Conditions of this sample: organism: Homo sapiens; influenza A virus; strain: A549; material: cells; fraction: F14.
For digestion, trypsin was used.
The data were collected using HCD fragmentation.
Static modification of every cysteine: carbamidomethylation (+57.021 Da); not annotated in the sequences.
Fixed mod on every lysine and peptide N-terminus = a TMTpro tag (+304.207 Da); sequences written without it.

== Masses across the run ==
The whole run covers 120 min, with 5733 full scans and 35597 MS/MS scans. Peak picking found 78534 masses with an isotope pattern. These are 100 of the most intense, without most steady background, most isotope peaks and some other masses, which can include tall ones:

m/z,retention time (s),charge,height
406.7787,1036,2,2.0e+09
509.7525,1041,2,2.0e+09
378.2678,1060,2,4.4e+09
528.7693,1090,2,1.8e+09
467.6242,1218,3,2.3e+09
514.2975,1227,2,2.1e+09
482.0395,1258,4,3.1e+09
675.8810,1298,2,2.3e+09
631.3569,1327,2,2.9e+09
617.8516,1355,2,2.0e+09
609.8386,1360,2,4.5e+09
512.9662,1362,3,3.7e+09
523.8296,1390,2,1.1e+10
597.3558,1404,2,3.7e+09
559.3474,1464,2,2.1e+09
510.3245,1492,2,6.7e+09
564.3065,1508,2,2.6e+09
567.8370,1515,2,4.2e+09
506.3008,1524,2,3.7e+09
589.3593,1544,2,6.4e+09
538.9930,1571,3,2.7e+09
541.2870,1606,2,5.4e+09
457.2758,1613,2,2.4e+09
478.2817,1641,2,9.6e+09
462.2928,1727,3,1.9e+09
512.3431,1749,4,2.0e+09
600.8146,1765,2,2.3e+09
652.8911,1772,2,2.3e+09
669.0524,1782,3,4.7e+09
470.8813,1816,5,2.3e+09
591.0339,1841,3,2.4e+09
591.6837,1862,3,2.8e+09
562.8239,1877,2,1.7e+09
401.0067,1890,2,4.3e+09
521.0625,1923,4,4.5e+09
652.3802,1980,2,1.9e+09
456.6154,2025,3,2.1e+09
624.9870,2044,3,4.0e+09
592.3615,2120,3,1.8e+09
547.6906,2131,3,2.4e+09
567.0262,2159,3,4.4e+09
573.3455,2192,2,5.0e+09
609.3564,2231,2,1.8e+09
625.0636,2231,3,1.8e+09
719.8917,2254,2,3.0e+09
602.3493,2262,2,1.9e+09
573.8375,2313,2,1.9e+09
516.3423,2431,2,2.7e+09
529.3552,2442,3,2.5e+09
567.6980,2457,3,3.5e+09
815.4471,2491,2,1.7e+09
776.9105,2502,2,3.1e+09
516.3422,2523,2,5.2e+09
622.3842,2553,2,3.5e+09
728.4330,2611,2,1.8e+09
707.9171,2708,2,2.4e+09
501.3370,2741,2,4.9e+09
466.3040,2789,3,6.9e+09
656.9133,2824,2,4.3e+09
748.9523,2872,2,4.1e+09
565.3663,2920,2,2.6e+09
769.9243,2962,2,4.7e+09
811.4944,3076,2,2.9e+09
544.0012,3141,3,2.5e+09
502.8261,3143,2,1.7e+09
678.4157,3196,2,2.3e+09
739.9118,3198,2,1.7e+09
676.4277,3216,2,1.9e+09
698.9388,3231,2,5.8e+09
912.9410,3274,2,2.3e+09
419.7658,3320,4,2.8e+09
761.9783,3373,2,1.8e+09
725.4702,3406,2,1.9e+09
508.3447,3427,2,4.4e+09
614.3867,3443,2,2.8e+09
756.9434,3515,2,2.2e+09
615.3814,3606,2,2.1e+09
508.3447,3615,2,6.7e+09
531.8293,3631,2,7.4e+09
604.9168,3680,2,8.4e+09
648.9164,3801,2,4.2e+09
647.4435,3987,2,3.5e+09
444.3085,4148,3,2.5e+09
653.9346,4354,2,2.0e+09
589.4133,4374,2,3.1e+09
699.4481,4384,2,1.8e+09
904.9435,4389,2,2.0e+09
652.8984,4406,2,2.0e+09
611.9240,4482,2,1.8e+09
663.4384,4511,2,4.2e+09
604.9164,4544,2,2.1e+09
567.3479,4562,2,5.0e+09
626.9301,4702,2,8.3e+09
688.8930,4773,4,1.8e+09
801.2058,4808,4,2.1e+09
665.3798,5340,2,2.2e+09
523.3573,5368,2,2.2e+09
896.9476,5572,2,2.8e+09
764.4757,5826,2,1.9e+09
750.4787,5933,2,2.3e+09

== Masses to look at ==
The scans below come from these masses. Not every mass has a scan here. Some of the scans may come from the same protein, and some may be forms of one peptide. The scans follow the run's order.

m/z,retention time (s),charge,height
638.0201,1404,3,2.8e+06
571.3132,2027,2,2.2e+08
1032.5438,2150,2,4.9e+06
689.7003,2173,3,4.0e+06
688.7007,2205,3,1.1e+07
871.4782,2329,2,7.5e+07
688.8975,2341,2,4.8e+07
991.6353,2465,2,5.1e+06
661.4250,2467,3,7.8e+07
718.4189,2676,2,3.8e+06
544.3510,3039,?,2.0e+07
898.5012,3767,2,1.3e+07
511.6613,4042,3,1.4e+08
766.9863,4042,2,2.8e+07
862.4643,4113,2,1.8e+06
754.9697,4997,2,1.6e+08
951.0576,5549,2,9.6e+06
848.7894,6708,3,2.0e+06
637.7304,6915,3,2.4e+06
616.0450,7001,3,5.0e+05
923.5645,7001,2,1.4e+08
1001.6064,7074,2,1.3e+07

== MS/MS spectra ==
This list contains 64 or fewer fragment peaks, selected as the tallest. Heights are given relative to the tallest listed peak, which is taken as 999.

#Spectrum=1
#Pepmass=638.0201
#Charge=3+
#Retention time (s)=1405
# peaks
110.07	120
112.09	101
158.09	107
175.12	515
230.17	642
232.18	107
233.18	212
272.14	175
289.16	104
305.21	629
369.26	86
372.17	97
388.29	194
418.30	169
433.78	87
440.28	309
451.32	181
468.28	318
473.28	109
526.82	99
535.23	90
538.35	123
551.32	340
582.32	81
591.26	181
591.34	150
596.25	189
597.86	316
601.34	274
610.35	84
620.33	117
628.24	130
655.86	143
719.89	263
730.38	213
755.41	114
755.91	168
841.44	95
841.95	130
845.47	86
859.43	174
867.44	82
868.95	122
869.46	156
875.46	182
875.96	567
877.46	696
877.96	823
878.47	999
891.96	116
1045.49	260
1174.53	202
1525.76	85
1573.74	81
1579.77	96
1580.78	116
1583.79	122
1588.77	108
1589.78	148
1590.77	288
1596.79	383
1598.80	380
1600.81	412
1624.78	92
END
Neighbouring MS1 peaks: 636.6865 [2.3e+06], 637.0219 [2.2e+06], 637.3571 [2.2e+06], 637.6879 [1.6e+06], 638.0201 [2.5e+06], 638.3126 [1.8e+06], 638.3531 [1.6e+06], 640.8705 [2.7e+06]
Annotation: imm R-NH3 at 112.09, y1-NH3 at 158.09, y1 at 175.12, y2-NH3 at 272.14, y2 at 289.16, tag ion at 305.21, b1 2+ at 369.26, b2 2+ at 433.78, y4 at 473.28, b4 2+ at 526.82, b5 2+ at 591.34, y5 at 601.34, b6 2+ at 655.86, b7 2+ at 719.89, y6 at 730.38, b8 2+ at 755.41, b8 2+ isotope at 755.91, y7 at 859.43, y9 at 1045.49, y10 at 1174.53
Assignment: KEGEEEQAINR selected as M+1 [firm]
From: HEAT repeat-containing protein 1 (HEATR1, Q9H583)

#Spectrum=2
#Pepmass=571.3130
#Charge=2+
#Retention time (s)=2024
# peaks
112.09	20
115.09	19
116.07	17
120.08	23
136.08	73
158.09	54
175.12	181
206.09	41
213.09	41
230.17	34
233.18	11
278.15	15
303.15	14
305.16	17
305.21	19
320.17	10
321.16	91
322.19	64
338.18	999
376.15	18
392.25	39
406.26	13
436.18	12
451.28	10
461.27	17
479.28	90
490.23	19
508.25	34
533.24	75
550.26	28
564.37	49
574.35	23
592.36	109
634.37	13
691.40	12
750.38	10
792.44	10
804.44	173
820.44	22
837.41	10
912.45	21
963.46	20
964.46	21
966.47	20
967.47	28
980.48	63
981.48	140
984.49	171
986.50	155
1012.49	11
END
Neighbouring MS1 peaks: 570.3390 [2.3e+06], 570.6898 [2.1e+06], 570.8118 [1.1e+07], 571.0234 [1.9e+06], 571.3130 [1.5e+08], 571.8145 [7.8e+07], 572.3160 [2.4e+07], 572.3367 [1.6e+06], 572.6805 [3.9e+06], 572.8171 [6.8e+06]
Annotation: imm R-NH3 at 112.09, imm Y at 136.08, y1-NH3 at 158.09, y1 at 175.12, internal PD at 213.09, tag ion at 305.21, y2-H2O at 320.17, y2-NH3 at 321.16, y2 at 338.18, internal PDY at 376.15, b1 at 392.25, y3-NH3 at 436.18, a2 at 451.28, b2-H2O at 461.27, b2 at 479.28, y4-NH3 at 533.24, y4 at 550.26, a3 at 564.37, b3-H2O at 574.35, b3 at 592.36, y6 at 750.38, b5 at 804.44
Assignment: SSLPDYR [firm]
From: HEAT repeat-containing protein 1 (HEATR1, Q9H583)

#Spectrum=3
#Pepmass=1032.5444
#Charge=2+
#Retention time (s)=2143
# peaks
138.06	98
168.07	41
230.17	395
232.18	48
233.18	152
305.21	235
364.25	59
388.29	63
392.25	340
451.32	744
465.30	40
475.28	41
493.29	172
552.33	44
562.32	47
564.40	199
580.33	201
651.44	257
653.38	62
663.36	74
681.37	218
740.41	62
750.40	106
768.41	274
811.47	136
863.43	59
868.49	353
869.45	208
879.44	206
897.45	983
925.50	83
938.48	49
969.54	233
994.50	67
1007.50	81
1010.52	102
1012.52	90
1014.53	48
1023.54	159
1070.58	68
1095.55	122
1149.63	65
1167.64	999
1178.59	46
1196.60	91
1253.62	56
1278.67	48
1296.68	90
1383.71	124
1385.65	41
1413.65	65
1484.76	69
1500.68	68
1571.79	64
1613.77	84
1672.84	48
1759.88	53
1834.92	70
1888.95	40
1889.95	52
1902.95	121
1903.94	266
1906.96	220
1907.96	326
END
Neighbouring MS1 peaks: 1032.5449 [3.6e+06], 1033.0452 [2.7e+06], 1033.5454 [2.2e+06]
Annotation: tag ion at 305.21, a1 at 364.25, b1 at 392.25, y1 at 451.32, a2 at 465.30, b2-H2O at 475.28, b2 at 493.29, a3 at 552.33, b3-H2O at 562.32, y2 at 564.40, b3 at 580.33, y3 at 651.44, a4 at 653.38, b4-H2O at 663.36, b4 at 681.37, a5 at 740.41, b5-H2O at 750.40, b5 at 768.41, y4 at 811.47, y5 at 868.49, a6 at 869.45, b6-H2O at 879.44, b6 at 897.45, y6 at 969.54, b7 at 994.50, precursor-H2O 2+ at 1023.54, y7 at 1070.58, b8 at 1095.55, y8-H2O at 1149.63, y8 at 1167.64, b9-H2O at 1178.59, b9 at 1196.60, b10 at 1253.62, y9-H2O at 1278.67, y9 at 1296.68, y10 at 1383.71, a11 at 1385.65, b11 at 1413.65, y11 at 1484.76, b12 at 1500.68, y12 at 1571.79, b13 at 1613.77, y13 at 1672.84
Assignment: STSTSEPTTGCSLK [firm]
From: Zinc finger protein 280C (ZNF280C, Q8ND82)

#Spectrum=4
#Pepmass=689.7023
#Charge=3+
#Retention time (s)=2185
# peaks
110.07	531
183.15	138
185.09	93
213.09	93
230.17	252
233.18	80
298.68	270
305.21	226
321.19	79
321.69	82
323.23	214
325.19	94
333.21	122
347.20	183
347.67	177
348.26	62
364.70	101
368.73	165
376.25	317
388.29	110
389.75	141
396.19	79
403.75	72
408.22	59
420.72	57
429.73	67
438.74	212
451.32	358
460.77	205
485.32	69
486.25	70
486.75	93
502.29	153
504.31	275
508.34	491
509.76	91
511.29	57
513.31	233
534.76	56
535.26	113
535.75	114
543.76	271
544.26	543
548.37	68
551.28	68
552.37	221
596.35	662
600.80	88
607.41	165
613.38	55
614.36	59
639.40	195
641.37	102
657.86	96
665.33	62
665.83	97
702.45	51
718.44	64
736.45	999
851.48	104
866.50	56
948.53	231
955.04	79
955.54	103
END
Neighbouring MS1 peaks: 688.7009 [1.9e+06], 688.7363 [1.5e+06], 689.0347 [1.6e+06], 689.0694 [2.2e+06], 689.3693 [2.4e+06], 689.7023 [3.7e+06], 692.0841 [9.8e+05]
Annotation: imm H at 110.07, tag ion at 305.21, b3 2+ at 321.19, b3 2+ isotope at 321.69, a1 at 348.26, b4 2+ at 364.70, y4 2+ at 368.73, b1 at 376.25, y1 at 451.32, b6 2+ at 486.25, b6 2+ isotope at 486.75, b2 at 504.31, y2 at 508.34, b7-H2O 2+ at 534.76, b7-H2O 2+ isotope at 535.26, b7 2+ at 543.76, b7 2+ isotope at 544.26, y3 at 607.41, a3 at 613.38, b3 at 641.37, y4-H2O at 718.44, y4 at 736.45
Assignment: AQHSENDLEEVGK selected as M+3 [firm]
From: HEAT repeat-containing protein 1 (HEATR1, Q9H583)

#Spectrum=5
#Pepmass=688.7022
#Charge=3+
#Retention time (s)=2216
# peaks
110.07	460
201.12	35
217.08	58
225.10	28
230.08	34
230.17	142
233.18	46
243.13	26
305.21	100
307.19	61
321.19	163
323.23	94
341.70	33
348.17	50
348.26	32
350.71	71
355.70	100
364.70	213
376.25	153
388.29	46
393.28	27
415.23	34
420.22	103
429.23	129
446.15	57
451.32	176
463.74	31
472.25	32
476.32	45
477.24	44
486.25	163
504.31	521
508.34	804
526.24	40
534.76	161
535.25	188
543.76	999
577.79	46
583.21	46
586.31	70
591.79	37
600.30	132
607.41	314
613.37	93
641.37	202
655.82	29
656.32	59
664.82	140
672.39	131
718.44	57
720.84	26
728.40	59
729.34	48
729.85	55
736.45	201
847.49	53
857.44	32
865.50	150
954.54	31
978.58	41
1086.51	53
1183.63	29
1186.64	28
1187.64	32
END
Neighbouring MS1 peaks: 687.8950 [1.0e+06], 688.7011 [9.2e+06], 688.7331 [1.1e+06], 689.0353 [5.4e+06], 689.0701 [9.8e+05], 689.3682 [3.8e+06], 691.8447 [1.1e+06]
Annotation: imm H at 110.07, internal SE at 217.08, internal HS at 225.10, internal ND at 230.08, internal LE at 243.13, tag ion at 305.21, b3 2+ at 321.19, a1 at 348.26, b4-H2O 2+ at 355.70, b4 2+ at 364.70, b1 at 376.25, b5-H2O 2+ at 420.22, b5 2+ at 429.23, internal SEND at 446.15, y1 at 451.32, a2 at 476.32, b6-H2O 2+ at 477.24, b6 2+ at 486.25, b2 at 504.31, y2 at 508.34, b7-H2O 2+ at 534.76, b7-NH3 2+ at 535.25, b7 2+ at 543.76, b8-NH3 2+ at 591.79, b8 2+ at 600.30, y3 at 607.41, a3 at 613.37, b3 at 641.37, b9-H2O 2+ at 655.82, b9-NH3 2+ at 656.32, b9 2+ at 664.82, y4-H2O at 718.44, b10-NH3 2+ at 720.84, b4 at 728.40, b10 2+ at 729.34, b10 2+ isotope at 729.85, y4 at 736.45, y5-H2O at 847.49, b5 at 857.44, y5 at 865.50, y6 at 978.58, b7 at 1086.51
Assignment: AQHSENDLEEVGK [firm]
From: HEAT repeat-containing protein 1 (HEATR1, Q9H583)

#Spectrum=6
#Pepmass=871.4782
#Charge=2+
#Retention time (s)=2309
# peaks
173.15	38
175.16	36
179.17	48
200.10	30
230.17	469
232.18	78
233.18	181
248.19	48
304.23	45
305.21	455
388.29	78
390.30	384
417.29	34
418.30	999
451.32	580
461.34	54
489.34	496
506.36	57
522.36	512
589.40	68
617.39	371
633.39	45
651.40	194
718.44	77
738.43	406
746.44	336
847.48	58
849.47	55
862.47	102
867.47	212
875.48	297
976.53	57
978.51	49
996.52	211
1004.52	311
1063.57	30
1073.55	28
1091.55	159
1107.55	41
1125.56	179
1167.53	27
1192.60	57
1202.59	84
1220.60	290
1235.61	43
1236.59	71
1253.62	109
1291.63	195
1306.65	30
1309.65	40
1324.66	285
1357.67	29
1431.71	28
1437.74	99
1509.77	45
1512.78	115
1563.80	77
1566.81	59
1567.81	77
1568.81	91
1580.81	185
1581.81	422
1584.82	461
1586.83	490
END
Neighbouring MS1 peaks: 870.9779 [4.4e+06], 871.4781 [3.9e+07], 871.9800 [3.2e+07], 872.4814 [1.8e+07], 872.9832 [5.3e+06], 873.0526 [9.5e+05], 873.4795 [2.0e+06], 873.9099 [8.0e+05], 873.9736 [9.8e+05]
Annotation: internal AQ at 200.10, tag ion at 305.21, a1 at 390.30, b1 at 418.30, y1 at 451.32, a2 at 461.34, b2 at 489.34, y2 at 522.36, a3 at 589.40, b3 at 617.39, y3-H2O at 633.39, y3 at 651.40, a4 at 718.44, y4 at 738.43, b4 at 746.44, a5 at 847.48, y5-H2O at 849.47, precursor-H2O 2+ at 862.47, y5 at 867.47, b5 at 875.48, a6 at 976.53, y6-H2O at 978.51, y6 at 996.52, b6 at 1004.52, b7-H2O at 1073.55, b7 at 1091.55, y7-H2O at 1107.55, y7 at 1125.56, a8 at 1192.60, b8-H2O at 1202.59, b8 at 1220.60, y8-H2O at 1235.61, y8-NH3 at 1236.59, y8 at 1253.62, b9 at 1291.63, y9-H2O at 1306.65, y9 at 1324.66
Assignment: LAQEEESEAK [firm]
From: Pescadillo homolog (PES1, O00541)

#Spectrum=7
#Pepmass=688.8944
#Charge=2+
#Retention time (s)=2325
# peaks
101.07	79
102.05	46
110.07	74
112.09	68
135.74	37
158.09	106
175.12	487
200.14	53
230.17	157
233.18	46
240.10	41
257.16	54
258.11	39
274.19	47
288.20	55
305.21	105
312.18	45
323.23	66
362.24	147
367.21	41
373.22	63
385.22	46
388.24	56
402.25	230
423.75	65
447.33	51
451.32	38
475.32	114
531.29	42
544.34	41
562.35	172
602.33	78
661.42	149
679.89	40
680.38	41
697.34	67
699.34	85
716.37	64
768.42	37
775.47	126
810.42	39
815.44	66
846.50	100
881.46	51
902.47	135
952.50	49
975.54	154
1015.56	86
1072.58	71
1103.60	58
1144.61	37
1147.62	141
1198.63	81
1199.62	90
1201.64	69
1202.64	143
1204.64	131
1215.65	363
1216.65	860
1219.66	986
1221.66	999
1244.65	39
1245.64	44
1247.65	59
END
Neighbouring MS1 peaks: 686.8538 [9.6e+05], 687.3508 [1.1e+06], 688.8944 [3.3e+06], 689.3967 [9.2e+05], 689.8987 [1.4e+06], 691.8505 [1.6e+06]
Annotation: imm Q at 101.07, imm E at 102.05, imm R-NH3 at 112.09, y1-NH3 at 158.09, y1 at 175.12, y2-NH3 at 257.16, y2 at 274.19, tag ion at 305.21, b1 at 362.24, y3-NH3 at 385.22, y3 at 402.25, a2 at 447.33, b2 at 475.32, y4 at 531.29, b3-H2O at 544.34, b3 at 562.35, y5 at 602.33, b4 at 661.42, precursor-H2O 2+ at 679.89, precursor-NH3 2+ at 680.38, y6-NH3 at 699.34, y6 at 716.37, b5 at 775.47, y7 at 815.44, b6 at 846.50, y8 at 902.47, b7 at 975.54, y9 at 1015.56, b8 at 1103.60
Assignment: GISVNAEQVR [firm]
From: HEAT repeat-containing protein 1 (HEATR1, Q9H583)

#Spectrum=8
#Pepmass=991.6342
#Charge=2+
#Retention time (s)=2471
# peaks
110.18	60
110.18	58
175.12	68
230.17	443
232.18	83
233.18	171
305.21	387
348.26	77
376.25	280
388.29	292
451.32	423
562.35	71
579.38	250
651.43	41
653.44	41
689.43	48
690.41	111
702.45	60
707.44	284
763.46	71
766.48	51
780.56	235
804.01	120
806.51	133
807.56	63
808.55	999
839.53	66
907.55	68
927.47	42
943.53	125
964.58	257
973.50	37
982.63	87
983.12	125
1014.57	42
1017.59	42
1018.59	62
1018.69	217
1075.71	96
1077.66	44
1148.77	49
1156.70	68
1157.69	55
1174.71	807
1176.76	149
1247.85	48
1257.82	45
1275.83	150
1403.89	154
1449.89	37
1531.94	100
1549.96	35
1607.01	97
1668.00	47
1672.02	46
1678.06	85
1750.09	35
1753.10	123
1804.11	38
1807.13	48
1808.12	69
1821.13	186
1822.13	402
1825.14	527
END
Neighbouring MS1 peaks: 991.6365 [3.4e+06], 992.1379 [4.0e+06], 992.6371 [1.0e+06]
Annotation: tag ion at 305.21, a1 at 348.26, b1 at 376.25, y1 at 451.32, y2-NH3 at 562.35, y2 at 579.38, y3-H2O at 689.43, y3-NH3 at 690.41, b8 2+ at 702.45, y3 at 707.44, b9 2+ at 766.48, a2 at 780.56, y9 2+ at 804.01, y4 at 806.51, b2 at 808.55, y5 at 907.55, y6 at 964.58, precursor-H2O 2+ at 982.63, precursor-NH3 2+ at 983.12, b4 at 1018.69, b5 at 1075.71, y7 at 1077.66, a6 at 1148.77, y8-H2O at 1156.70, y8-NH3 at 1157.69, y8 at 1174.71, b6 at 1176.76, b7-H2O at 1257.82, b7 at 1275.83, b8 at 1403.89, b9 at 1531.94, y9 at 1607.01
Assignment: AKPLGTVQQK [firm]
From: HEAT repeat-containing protein 1 (HEATR1, Q9H583)

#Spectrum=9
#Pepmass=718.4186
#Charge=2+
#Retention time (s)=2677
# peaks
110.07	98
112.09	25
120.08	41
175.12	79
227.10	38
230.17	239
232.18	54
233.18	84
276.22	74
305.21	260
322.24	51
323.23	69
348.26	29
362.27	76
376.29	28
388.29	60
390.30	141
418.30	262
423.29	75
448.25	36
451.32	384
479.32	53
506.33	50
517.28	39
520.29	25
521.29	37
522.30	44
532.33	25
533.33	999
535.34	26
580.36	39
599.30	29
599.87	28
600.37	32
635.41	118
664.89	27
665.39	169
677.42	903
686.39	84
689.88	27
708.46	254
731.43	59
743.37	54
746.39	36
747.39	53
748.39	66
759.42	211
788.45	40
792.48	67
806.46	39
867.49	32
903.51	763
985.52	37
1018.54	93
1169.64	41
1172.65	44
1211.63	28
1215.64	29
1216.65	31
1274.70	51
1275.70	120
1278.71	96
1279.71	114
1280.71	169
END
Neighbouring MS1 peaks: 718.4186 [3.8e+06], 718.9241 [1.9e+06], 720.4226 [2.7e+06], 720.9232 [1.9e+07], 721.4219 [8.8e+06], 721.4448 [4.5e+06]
Annotation: internal PE at 227.10, tag ion at 305.21, a1 at 390.30, b1 at 418.30, y1 at 451.32, b2 at 533.33, y2 at 580.36, y3 at 677.42, a4 at 731.43, b4 at 759.42, y4-H2O at 788.45, y4 at 806.46, y5 at 903.51, b6 at 985.52, y6 at 1018.54
Assignment: LDPEPEK [firm]
From: Uncharacterized protein KIAA1671 (KIAA1671, Q9BY89)

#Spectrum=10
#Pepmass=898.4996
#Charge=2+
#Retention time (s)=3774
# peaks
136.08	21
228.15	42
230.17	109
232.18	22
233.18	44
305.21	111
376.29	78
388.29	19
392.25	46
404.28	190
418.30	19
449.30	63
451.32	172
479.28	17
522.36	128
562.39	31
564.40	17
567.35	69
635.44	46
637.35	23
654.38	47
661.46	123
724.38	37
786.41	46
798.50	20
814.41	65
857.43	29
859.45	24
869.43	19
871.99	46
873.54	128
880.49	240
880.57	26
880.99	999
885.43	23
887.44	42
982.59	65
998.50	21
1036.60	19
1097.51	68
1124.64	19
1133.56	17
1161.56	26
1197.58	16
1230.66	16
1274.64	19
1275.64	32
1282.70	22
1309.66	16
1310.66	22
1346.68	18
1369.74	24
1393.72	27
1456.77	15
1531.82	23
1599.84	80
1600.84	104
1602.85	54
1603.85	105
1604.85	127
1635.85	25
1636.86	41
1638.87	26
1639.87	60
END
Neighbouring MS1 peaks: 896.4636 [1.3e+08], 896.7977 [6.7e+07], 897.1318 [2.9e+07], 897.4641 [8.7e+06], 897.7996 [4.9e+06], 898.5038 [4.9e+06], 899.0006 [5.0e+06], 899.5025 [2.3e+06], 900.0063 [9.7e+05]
Annotation: imm Y at 136.08, tag ion at 305.21, a1 at 376.29, b1 at 404.28, y1 at 451.32, y2 at 522.36, b2 at 567.35, y3 at 635.44, b3 at 654.38, a4 at 786.41, y4 at 798.50, b4 at 814.41, y6 at 982.59, b6 at 998.50, a7 at 1133.56, b7 at 1161.56, b8 at 1274.64
Assignment: VYSCPSYIAK [firm]
From: HEAT repeat-containing protein 1 (HEATR1, Q9H583)

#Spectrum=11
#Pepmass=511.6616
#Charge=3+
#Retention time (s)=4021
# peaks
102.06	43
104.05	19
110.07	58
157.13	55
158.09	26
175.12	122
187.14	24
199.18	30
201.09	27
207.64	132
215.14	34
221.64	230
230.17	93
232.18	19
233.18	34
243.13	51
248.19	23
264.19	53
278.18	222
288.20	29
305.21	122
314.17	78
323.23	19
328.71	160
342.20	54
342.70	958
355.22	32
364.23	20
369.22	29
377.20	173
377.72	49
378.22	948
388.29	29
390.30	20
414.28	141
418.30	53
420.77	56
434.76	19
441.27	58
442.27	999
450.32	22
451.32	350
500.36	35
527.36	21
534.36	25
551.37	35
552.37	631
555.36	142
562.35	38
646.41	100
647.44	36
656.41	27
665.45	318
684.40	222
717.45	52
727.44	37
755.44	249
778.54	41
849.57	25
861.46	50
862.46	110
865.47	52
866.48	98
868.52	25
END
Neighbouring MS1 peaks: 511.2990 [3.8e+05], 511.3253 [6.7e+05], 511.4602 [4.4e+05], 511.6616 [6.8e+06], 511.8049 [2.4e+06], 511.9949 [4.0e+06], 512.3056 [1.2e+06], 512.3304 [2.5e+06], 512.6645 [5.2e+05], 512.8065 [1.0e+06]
Annotation: imm E at 102.06, imm H at 110.07, internal LT-CO at 187.14, internal EA at 201.09, internal LT at 215.14, b1 2+ at 221.64, internal LE at 243.13, b2 2+ at 278.18, tag ion at 305.21, internal LEA at 314.17, b3 2+ at 342.70, b4-H2O 2+ at 369.22, b4 2+ at 378.22, a1 at 414.28, b5 2+ at 434.76, b1 at 442.27, y1 at 451.32, a2 at 527.36, y2-H2O at 534.36, y2 at 552.37, b2 at 555.36, y3-H2O at 647.44, a3 at 656.41, y3 at 665.45, b3 at 684.40, a4 at 727.44, b4 at 755.44, y4 at 778.54, y5 at 849.57, b5 at 868.52
Assignment: HLEAILTK [firm]
From: HEAT repeat-containing protein 1 (HEATR1, Q9H583)

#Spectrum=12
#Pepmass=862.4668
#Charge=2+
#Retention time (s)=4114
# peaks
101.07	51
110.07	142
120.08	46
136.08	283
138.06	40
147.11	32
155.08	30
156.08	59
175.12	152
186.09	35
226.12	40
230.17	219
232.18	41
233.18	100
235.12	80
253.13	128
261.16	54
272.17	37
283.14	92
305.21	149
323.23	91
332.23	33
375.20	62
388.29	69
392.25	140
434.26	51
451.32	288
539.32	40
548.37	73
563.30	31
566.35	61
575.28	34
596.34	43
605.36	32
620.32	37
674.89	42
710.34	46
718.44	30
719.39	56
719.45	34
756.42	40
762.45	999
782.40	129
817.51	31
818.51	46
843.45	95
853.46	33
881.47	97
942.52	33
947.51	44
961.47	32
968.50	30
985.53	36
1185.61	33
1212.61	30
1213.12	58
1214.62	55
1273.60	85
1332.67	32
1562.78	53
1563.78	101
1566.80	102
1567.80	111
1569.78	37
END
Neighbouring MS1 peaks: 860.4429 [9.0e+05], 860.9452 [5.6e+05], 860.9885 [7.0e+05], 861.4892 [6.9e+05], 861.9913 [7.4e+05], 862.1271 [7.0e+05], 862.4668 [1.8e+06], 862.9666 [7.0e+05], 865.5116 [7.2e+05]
Annotation: imm F at 120.08, tag ion at 305.21, b1 at 392.25, y1 at 451.32, b2 at 539.32, y2 at 566.35, b3 at 596.34, y3 at 756.42, b5 at 782.40, y4 at 843.45, precursor-H2O 2+ at 853.46, b6 at 881.47, y5 at 942.52, b7 at 968.50, y8 at 1185.61, b9 at 1273.60, y9 at 1332.67
Assignment: SFGGEVSW(kyn)DK [good]
From: Pescadillo homolog (PES1, O00541)

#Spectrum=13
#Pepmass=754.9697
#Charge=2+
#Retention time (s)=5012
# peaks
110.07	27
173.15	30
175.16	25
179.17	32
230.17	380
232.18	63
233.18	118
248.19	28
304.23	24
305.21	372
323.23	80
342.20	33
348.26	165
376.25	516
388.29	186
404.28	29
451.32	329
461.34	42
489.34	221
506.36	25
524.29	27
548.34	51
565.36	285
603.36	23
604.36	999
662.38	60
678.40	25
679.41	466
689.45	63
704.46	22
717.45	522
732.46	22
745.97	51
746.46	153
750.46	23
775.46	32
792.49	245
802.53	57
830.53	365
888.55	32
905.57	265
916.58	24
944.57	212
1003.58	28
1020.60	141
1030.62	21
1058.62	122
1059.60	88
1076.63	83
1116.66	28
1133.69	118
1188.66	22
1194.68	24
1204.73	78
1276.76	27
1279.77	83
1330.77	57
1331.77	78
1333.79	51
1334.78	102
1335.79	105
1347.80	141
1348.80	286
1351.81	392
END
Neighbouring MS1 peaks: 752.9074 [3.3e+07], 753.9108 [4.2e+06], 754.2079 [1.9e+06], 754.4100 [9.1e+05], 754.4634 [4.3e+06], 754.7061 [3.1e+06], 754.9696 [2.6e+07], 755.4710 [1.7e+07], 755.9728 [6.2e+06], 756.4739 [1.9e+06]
Annotation: tag ion at 305.21, internal LDL at 342.20, a1 at 348.26, b1 at 376.25, y1 at 451.32, a2 at 461.34, b2 at 489.34, y2-NH3 at 548.34, y2 at 565.36, b3 at 604.36, y3-NH3 at 662.38, y3 at 679.41, a4 at 689.45, b4 at 717.45, precursor-H2O 2+ at 745.97, precursor-NH3 2+ at 746.46, y4-NH3 at 775.46, y4 at 792.49, a5 at 802.53, b5 at 830.53, y5-NH3 at 888.55, y5 at 905.57, a6 at 916.58, b6 at 944.57, y6-NH3 at 1003.58, y6 at 1020.60, a7 at 1030.62, b7 at 1058.62, y7-NH3 at 1116.66, y7 at 1133.69
Assignment: ALDLLNNK [firm]
From: HEAT repeat-containing protein 1 (HEATR1, Q9H583)

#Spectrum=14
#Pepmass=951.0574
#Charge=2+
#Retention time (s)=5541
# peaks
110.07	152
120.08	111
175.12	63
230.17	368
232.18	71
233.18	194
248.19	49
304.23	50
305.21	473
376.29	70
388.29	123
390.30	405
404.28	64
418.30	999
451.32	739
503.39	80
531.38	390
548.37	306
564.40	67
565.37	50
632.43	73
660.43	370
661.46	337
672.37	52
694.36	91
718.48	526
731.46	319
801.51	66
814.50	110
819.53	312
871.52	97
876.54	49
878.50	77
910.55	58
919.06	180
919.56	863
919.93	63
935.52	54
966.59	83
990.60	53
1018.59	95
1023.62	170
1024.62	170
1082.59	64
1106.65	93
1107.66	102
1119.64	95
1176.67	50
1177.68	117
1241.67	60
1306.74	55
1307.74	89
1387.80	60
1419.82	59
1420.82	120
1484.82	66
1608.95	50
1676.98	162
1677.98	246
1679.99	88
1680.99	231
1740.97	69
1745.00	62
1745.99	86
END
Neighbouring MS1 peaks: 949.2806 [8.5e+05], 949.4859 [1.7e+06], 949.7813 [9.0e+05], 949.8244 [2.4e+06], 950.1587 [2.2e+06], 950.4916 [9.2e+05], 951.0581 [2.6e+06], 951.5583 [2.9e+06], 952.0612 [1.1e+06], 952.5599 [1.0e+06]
Annotation: imm F at 120.08, tag ion at 305.21, a1 at 390.30, b1 at 418.30, y1 at 451.32, a2 at 503.39, b2 at 531.38, y2 at 564.40, a3 at 632.43, b3 at 660.43, y3 at 661.46, y4 at 718.48, b4 at 731.46, y5-H2O at 801.51, b5-CH4SO at 814.50, y5 at 819.53, b6-CH4SO at 871.52, b5 at 878.50, precursor-CH4SO 2+ at 919.06, b6 at 935.52, y6 at 966.59, b7-CH4SO at 1018.59, y7 at 1023.62, y7 isotope at 1024.62, b7 at 1082.59, y8-CH4SO at 1106.65, y8-CH4SO isotope at 1107.66, b8-CH4SO at 1119.64, b9-CH4SO at 1176.67, y11-CH4SO at 1419.82
Assignment: IIEAM(ox)GFTGPLK [firm]
From: Ubiquinol-cytochrome c reductase complex assembly factor 1 (UQCC1, Q9NVA1)

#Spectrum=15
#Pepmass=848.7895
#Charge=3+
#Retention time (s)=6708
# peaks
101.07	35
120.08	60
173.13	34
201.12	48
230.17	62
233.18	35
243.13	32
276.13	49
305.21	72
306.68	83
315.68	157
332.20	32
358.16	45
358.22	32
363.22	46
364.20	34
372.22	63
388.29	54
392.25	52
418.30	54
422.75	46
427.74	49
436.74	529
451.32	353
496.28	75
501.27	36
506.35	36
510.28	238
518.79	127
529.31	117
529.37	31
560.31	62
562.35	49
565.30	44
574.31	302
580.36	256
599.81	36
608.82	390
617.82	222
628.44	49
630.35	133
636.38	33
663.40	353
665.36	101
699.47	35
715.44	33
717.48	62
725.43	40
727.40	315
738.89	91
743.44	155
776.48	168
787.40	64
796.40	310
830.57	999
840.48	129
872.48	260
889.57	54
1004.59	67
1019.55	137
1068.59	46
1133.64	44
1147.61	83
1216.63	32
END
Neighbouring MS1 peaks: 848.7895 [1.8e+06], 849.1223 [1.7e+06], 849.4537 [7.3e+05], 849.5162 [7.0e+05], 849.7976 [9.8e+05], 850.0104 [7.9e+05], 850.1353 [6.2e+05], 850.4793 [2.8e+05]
Annotation: imm Q at 101.07, imm F at 120.08, internal SL-CO at 173.13, internal SL at 201.12, internal LE at 243.13, internal FQ at 276.13, tag ion at 305.21, b3-H2O 2+ at 306.68, b3 2+ at 315.68, y3-CH4SO 2+ at 332.20, internal LED at 358.16, b4-H2O 2+ at 363.22, y3 2+ at 364.20, b4 2+ at 372.22, b1 at 392.25, b5-H2O 2+ at 427.74, b5 2+ at 436.74, y1 at 451.32, b6-H2O 2+ at 501.27, b6 2+ at 510.28, b2 at 529.31, y2-H2O at 562.35, b7-H2O 2+ at 565.30, b7 2+ at 574.31, y2 at 580.36, b8-H2O 2+ at 608.82, b8 2+ at 617.82, b3 at 630.35, y3-CH4SO at 663.40, b9-H2O 2+ at 665.36, a4 at 715.44, b4-H2O at 725.43, y3 at 727.40, b10 2+ at 738.89, b4 at 743.44, y4-CH4SO at 776.48, b11-H2O 2+ at 787.40, b11 2+ at 796.40, y4 at 840.48, b5 at 872.48, y5-CH4SO at 889.57, y6-CH4SO at 1004.59, b6 at 1019.55, y6 at 1068.59, y7-CH4SO at 1133.64, b7 at 1147.61, b8-H2O at 1216.63
Assignment: SHTLEFQSLEDLIM(ox)EK [firm]
From: Protein LRATD2 (LRATD2, Q96KN1)

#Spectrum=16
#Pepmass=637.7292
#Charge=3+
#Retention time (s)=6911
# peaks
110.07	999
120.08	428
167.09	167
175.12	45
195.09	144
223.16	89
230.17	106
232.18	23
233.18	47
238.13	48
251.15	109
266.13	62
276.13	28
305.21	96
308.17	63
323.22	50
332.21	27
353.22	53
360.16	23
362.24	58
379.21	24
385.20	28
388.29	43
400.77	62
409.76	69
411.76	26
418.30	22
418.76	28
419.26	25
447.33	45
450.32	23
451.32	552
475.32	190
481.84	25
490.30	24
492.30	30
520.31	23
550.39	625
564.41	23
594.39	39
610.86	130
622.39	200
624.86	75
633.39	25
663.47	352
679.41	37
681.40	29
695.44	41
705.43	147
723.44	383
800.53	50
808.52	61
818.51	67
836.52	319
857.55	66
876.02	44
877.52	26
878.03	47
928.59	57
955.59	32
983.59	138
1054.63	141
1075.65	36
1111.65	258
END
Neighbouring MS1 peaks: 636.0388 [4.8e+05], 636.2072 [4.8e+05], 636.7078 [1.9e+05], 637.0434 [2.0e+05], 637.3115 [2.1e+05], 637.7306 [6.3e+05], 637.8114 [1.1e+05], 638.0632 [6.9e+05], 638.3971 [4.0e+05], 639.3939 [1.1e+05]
Annotation: imm H at 110.07, imm F at 120.08, internal GH-CO at 167.09, internal GH at 195.09, internal HL-CO at 223.16, internal HL at 251.15, internal AGH at 266.13, internal FAG at 276.13, tag ion at 305.21, internal GHL at 308.17, b1 at 362.24, internal AGHL at 379.21, y4 2+ at 400.77, a2 at 447.33, y1 at 451.32, b2 at 475.32, y2 at 550.39, a3 at 594.39, b3 at 622.39, b9 2+ at 624.86, y3 at 663.47, b10 2+ at 681.40, a4 at 695.44, b4-H2O at 705.43, b4 at 723.44, y4 at 800.53, a5 at 808.52, b5-H2O at 818.51, b5 at 836.52, y5 at 857.55, y6 at 928.59, a6 at 955.59, b6 at 983.59, b7 at 1054.63, y7 at 1075.65, b8 at 1111.65
Assignment: GLFTLFAGHLVK [firm]
From: HEAT repeat-containing protein 1 (HEATR1, Q9H583)

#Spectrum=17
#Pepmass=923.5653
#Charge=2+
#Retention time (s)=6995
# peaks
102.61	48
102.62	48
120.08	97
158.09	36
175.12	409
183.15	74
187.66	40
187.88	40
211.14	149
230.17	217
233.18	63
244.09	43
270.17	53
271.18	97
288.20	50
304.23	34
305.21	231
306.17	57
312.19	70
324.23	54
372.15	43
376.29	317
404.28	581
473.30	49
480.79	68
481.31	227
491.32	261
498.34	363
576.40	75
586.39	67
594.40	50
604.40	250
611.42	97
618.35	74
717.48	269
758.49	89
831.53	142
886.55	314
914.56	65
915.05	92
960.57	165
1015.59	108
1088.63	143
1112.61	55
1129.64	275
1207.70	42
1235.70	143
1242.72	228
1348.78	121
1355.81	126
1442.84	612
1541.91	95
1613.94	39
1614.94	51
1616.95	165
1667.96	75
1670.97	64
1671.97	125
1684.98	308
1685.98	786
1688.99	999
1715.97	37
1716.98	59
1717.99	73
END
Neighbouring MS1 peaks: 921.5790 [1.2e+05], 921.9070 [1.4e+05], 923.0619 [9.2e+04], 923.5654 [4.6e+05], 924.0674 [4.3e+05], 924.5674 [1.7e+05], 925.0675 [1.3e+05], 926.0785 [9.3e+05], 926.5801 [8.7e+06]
Annotation: imm F at 120.08, y1-NH3 at 158.09, y1 at 175.12, internal LP-CO at 183.15, internal LP at 211.14, internal NE at 244.09, y2-NH3 at 271.18, y2 at 288.20, tag ion at 305.21, internal LPL at 324.23, internal NEQ at 372.15, a1 at 376.29, b1 at 404.28, b2-H2O at 473.30, y4-NH3 at 481.31, b2 at 491.32, y4 at 498.34, a3 at 576.40, b3-H2O at 586.39, y5-NH3 at 594.40, b3 at 604.40, y5 at 611.42, b4 at 717.48, y6 at 758.49, b5 at 831.53, y7 at 886.55, precursor-H2O 2+ at 914.56, precursor-NH3 2+ at 915.05, b6 at 960.57, y8 at 1015.59, b7 at 1088.63, y9-NH3 at 1112.61, y9 at 1129.64, a8 at 1207.70, b8 at 1235.70, y10 at 1242.72, b9 at 1348.78, y11 at 1355.81, y12 at 1442.84
Assignment: VSLLNEQFLPLIR [firm]
From: HEAT repeat-containing protein 1 (HEATR1, Q9H583)

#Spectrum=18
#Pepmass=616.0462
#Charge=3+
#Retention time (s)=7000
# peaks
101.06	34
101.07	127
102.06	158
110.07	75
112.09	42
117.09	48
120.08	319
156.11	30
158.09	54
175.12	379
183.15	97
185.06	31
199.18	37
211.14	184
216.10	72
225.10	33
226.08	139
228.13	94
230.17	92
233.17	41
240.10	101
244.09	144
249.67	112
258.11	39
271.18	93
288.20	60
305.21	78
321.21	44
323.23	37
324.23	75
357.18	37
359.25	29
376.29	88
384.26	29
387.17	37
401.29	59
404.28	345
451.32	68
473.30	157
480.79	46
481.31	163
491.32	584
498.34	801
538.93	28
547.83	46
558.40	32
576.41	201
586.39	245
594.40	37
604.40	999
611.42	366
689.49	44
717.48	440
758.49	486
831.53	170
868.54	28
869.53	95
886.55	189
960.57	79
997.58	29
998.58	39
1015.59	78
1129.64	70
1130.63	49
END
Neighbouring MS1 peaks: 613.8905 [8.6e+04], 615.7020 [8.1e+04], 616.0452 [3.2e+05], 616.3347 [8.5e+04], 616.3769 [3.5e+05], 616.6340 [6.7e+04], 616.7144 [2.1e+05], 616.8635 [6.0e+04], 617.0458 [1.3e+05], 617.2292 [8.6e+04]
The same neutral mass as scan 17, in a different charge state and at about the same time. Recurring here: scan 17's y1, y2, y4, y5, y6, y7, y8 and y9.
Annotation: imm Q at 101.07, imm E at 102.06, imm R-NH3 at 112.09, imm F at 120.08, y1-NH3 at 158.09, y1 at 175.12, internal LP-CO at 183.15, internal LP at 211.14, internal NE-CO at 216.10, internal NE-H2O at 226.08, internal LN at 228.13, internal EQ-H2O at 240.10, internal NE at 244.09, y4 2+ at 249.67, internal EQ at 258.11, y2-NH3 at 271.18, y2 at 288.20, tag ion at 305.21, internal LPL at 324.23, internal LNE at 357.18, a1 at 376.29, y3-NH3 at 384.26, y3 at 401.29, b1 at 404.28, b2-H2O at 473.30, y4-NH3 at 481.31, b2 at 491.32, y4 at 498.34, a3 at 576.41, b3-H2O at 586.39, y5-NH3 at 594.40, b3 at 604.40, y5 at 611.42, a4 at 689.49, b4 at 717.48, y6 at 758.49, b5 at 831.53, y7-NH3 at 869.53, y7 at 886.55, b6 at 960.57, y8-H2O at 997.58, y8 at 1015.59, y9 at 1129.64
Assignment: VSLLNEQFLPLIR [firm]
From: HEAT repeat-containing protein 1 (HEATR1, Q9H583)

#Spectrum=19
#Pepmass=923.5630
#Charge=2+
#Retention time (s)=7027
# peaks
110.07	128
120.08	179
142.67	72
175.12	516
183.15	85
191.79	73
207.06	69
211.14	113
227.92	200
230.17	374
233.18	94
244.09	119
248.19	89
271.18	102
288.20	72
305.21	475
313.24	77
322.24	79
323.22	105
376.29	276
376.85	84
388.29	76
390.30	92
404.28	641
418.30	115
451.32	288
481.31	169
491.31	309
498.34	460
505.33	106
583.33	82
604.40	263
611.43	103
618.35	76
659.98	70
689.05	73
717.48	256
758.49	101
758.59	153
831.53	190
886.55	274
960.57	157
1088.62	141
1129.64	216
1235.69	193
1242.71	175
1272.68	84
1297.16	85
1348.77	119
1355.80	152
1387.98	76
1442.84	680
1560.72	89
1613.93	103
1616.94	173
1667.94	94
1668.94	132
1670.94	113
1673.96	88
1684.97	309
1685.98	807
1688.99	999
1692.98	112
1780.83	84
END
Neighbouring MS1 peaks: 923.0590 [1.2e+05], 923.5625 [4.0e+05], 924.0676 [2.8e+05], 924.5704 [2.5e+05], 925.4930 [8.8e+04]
The same precursor as scan 17. Recurring here: that scan's y4, y5, y6, y7, y9, y10, y11 and y12.
Annotation: imm F at 120.08, y1 at 175.12, internal LP-CO at 183.15, internal LP at 211.14, internal NE at 244.09, y2-NH3 at 271.18, y2 at 288.20, tag ion at 305.21, a1 at 376.29, b1 at 404.28, y4-NH3 at 481.31, b2 at 491.31, y4 at 498.34, b3 at 604.40, y5 at 611.43, b4 at 717.48, y6 at 758.49, b5 at 831.53, y7 at 886.55, b6 at 960.57, y9 at 1129.64, b8 at 1235.69, y10 at 1242.71, b9 at 1348.77, y11 at 1355.80, y12 at 1442.84
Assignment: VSLLNEQFLPLIR [firm]
From: HEAT repeat-containing protein 1 (HEATR1, Q9H583)

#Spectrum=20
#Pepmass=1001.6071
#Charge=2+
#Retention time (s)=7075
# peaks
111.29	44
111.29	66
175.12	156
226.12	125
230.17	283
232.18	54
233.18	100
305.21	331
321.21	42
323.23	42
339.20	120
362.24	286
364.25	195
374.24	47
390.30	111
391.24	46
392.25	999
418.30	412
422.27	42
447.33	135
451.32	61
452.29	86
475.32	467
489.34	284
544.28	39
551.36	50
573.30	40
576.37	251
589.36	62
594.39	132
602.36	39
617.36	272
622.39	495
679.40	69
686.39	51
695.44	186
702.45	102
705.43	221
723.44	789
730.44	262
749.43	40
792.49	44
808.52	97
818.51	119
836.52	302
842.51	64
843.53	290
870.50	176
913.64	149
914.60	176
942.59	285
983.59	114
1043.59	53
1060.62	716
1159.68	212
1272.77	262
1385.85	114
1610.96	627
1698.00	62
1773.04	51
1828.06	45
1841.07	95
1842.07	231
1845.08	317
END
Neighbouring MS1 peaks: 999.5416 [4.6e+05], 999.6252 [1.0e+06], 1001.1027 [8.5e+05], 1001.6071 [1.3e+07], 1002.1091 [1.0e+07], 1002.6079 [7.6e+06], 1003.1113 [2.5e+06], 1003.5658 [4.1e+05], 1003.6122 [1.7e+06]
Annotation: y1 at 175.12, tag ion at 305.21, internal PQI at 339.20, a1 at 364.25, b1 at 392.25, internal PQIL at 452.29, internal PQILV at 551.36, internal PTLFN at 573.30, a3 at 589.36, y5 at 602.36, b3 at 617.36, internal PTLFNL at 686.39, a4 at 702.45, b4 at 730.44, y6 at 749.43, b5 at 843.53, a6 at 914.60, b6 at 942.59, y9-NH3 at 1043.59, y9 at 1060.62, y10 at 1159.68, y11 at 1272.77, y12 at 1385.85, y14 at 1610.96
Assignment: SPQILVPTLFNLLSR [firm]
From: HEAT repeat-containing protein 1 (HEATR1, Q9H583)

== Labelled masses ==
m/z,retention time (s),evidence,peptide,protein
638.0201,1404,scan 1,KEGEEEQAINR selected as M+1,HEATR1
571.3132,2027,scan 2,SSLPDYR,HEATR1
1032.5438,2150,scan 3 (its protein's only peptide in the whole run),STSTSEPTTGCSLK,ZNF280C (rests on one peptide)
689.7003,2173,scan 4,AQHSENDLEEVGK selected as M+3,HEATR1
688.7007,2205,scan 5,AQHSENDLEEVGK,HEATR1
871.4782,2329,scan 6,LAQEEESEAK,PES1
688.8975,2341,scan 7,GISVNAEQVR,HEATR1
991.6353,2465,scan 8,AKPLGTVQQK,HEATR1
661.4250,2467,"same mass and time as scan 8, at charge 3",AKPLGTVQQK,HEATR1
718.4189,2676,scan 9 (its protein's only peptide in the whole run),LDPEPEK,KIAA1671 (rests on one peptide)
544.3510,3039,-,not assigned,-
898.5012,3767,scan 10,VYSCPSYIAK,HEATR1
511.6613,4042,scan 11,HLEAILTK,HEATR1
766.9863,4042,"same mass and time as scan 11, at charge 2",HLEAILTK,HEATR1
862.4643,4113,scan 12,SFGGEVSW(kyn)DK,PES1
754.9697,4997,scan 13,ALDLLNNK,HEATR1
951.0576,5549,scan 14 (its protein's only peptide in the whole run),IIEAM(ox)GFTGPLK,UQCC1 (rests on one peptide)
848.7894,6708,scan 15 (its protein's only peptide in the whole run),SHTLEFQSLEDLIM(ox)EK,LRATD2 (rests on one peptide)
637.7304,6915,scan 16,GLFTLFAGHLVK,HEATR1
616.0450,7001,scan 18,VSLLNEQFLPLIR,HEATR1
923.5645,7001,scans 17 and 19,VSLLNEQFLPLIR,HEATR1
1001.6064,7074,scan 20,SPQILVPTLFNLLSR,HEATR1

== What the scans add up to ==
- Scans 1, 2, 4, 5, 7, 8, 10, 11, 13, 16, 17, 18, 19 and 20: 11 peptides of HEAT repeat-containing protein 1 (HEATR1, Q9H583). These scans cover residues 252-258, 378-385, 418-430, 1007-1016, 1153-1162, 1171-1180, 1222-1236, 1619-1626, 1657-1667, 1879-1891 and 1949-1960 of its 2144 residues.
- Scans 6 and 12: 2 peptides of Pescadillo homolog (PES1, O00541). These scans cover residues 349-358 and 524-533 of its 588 residues.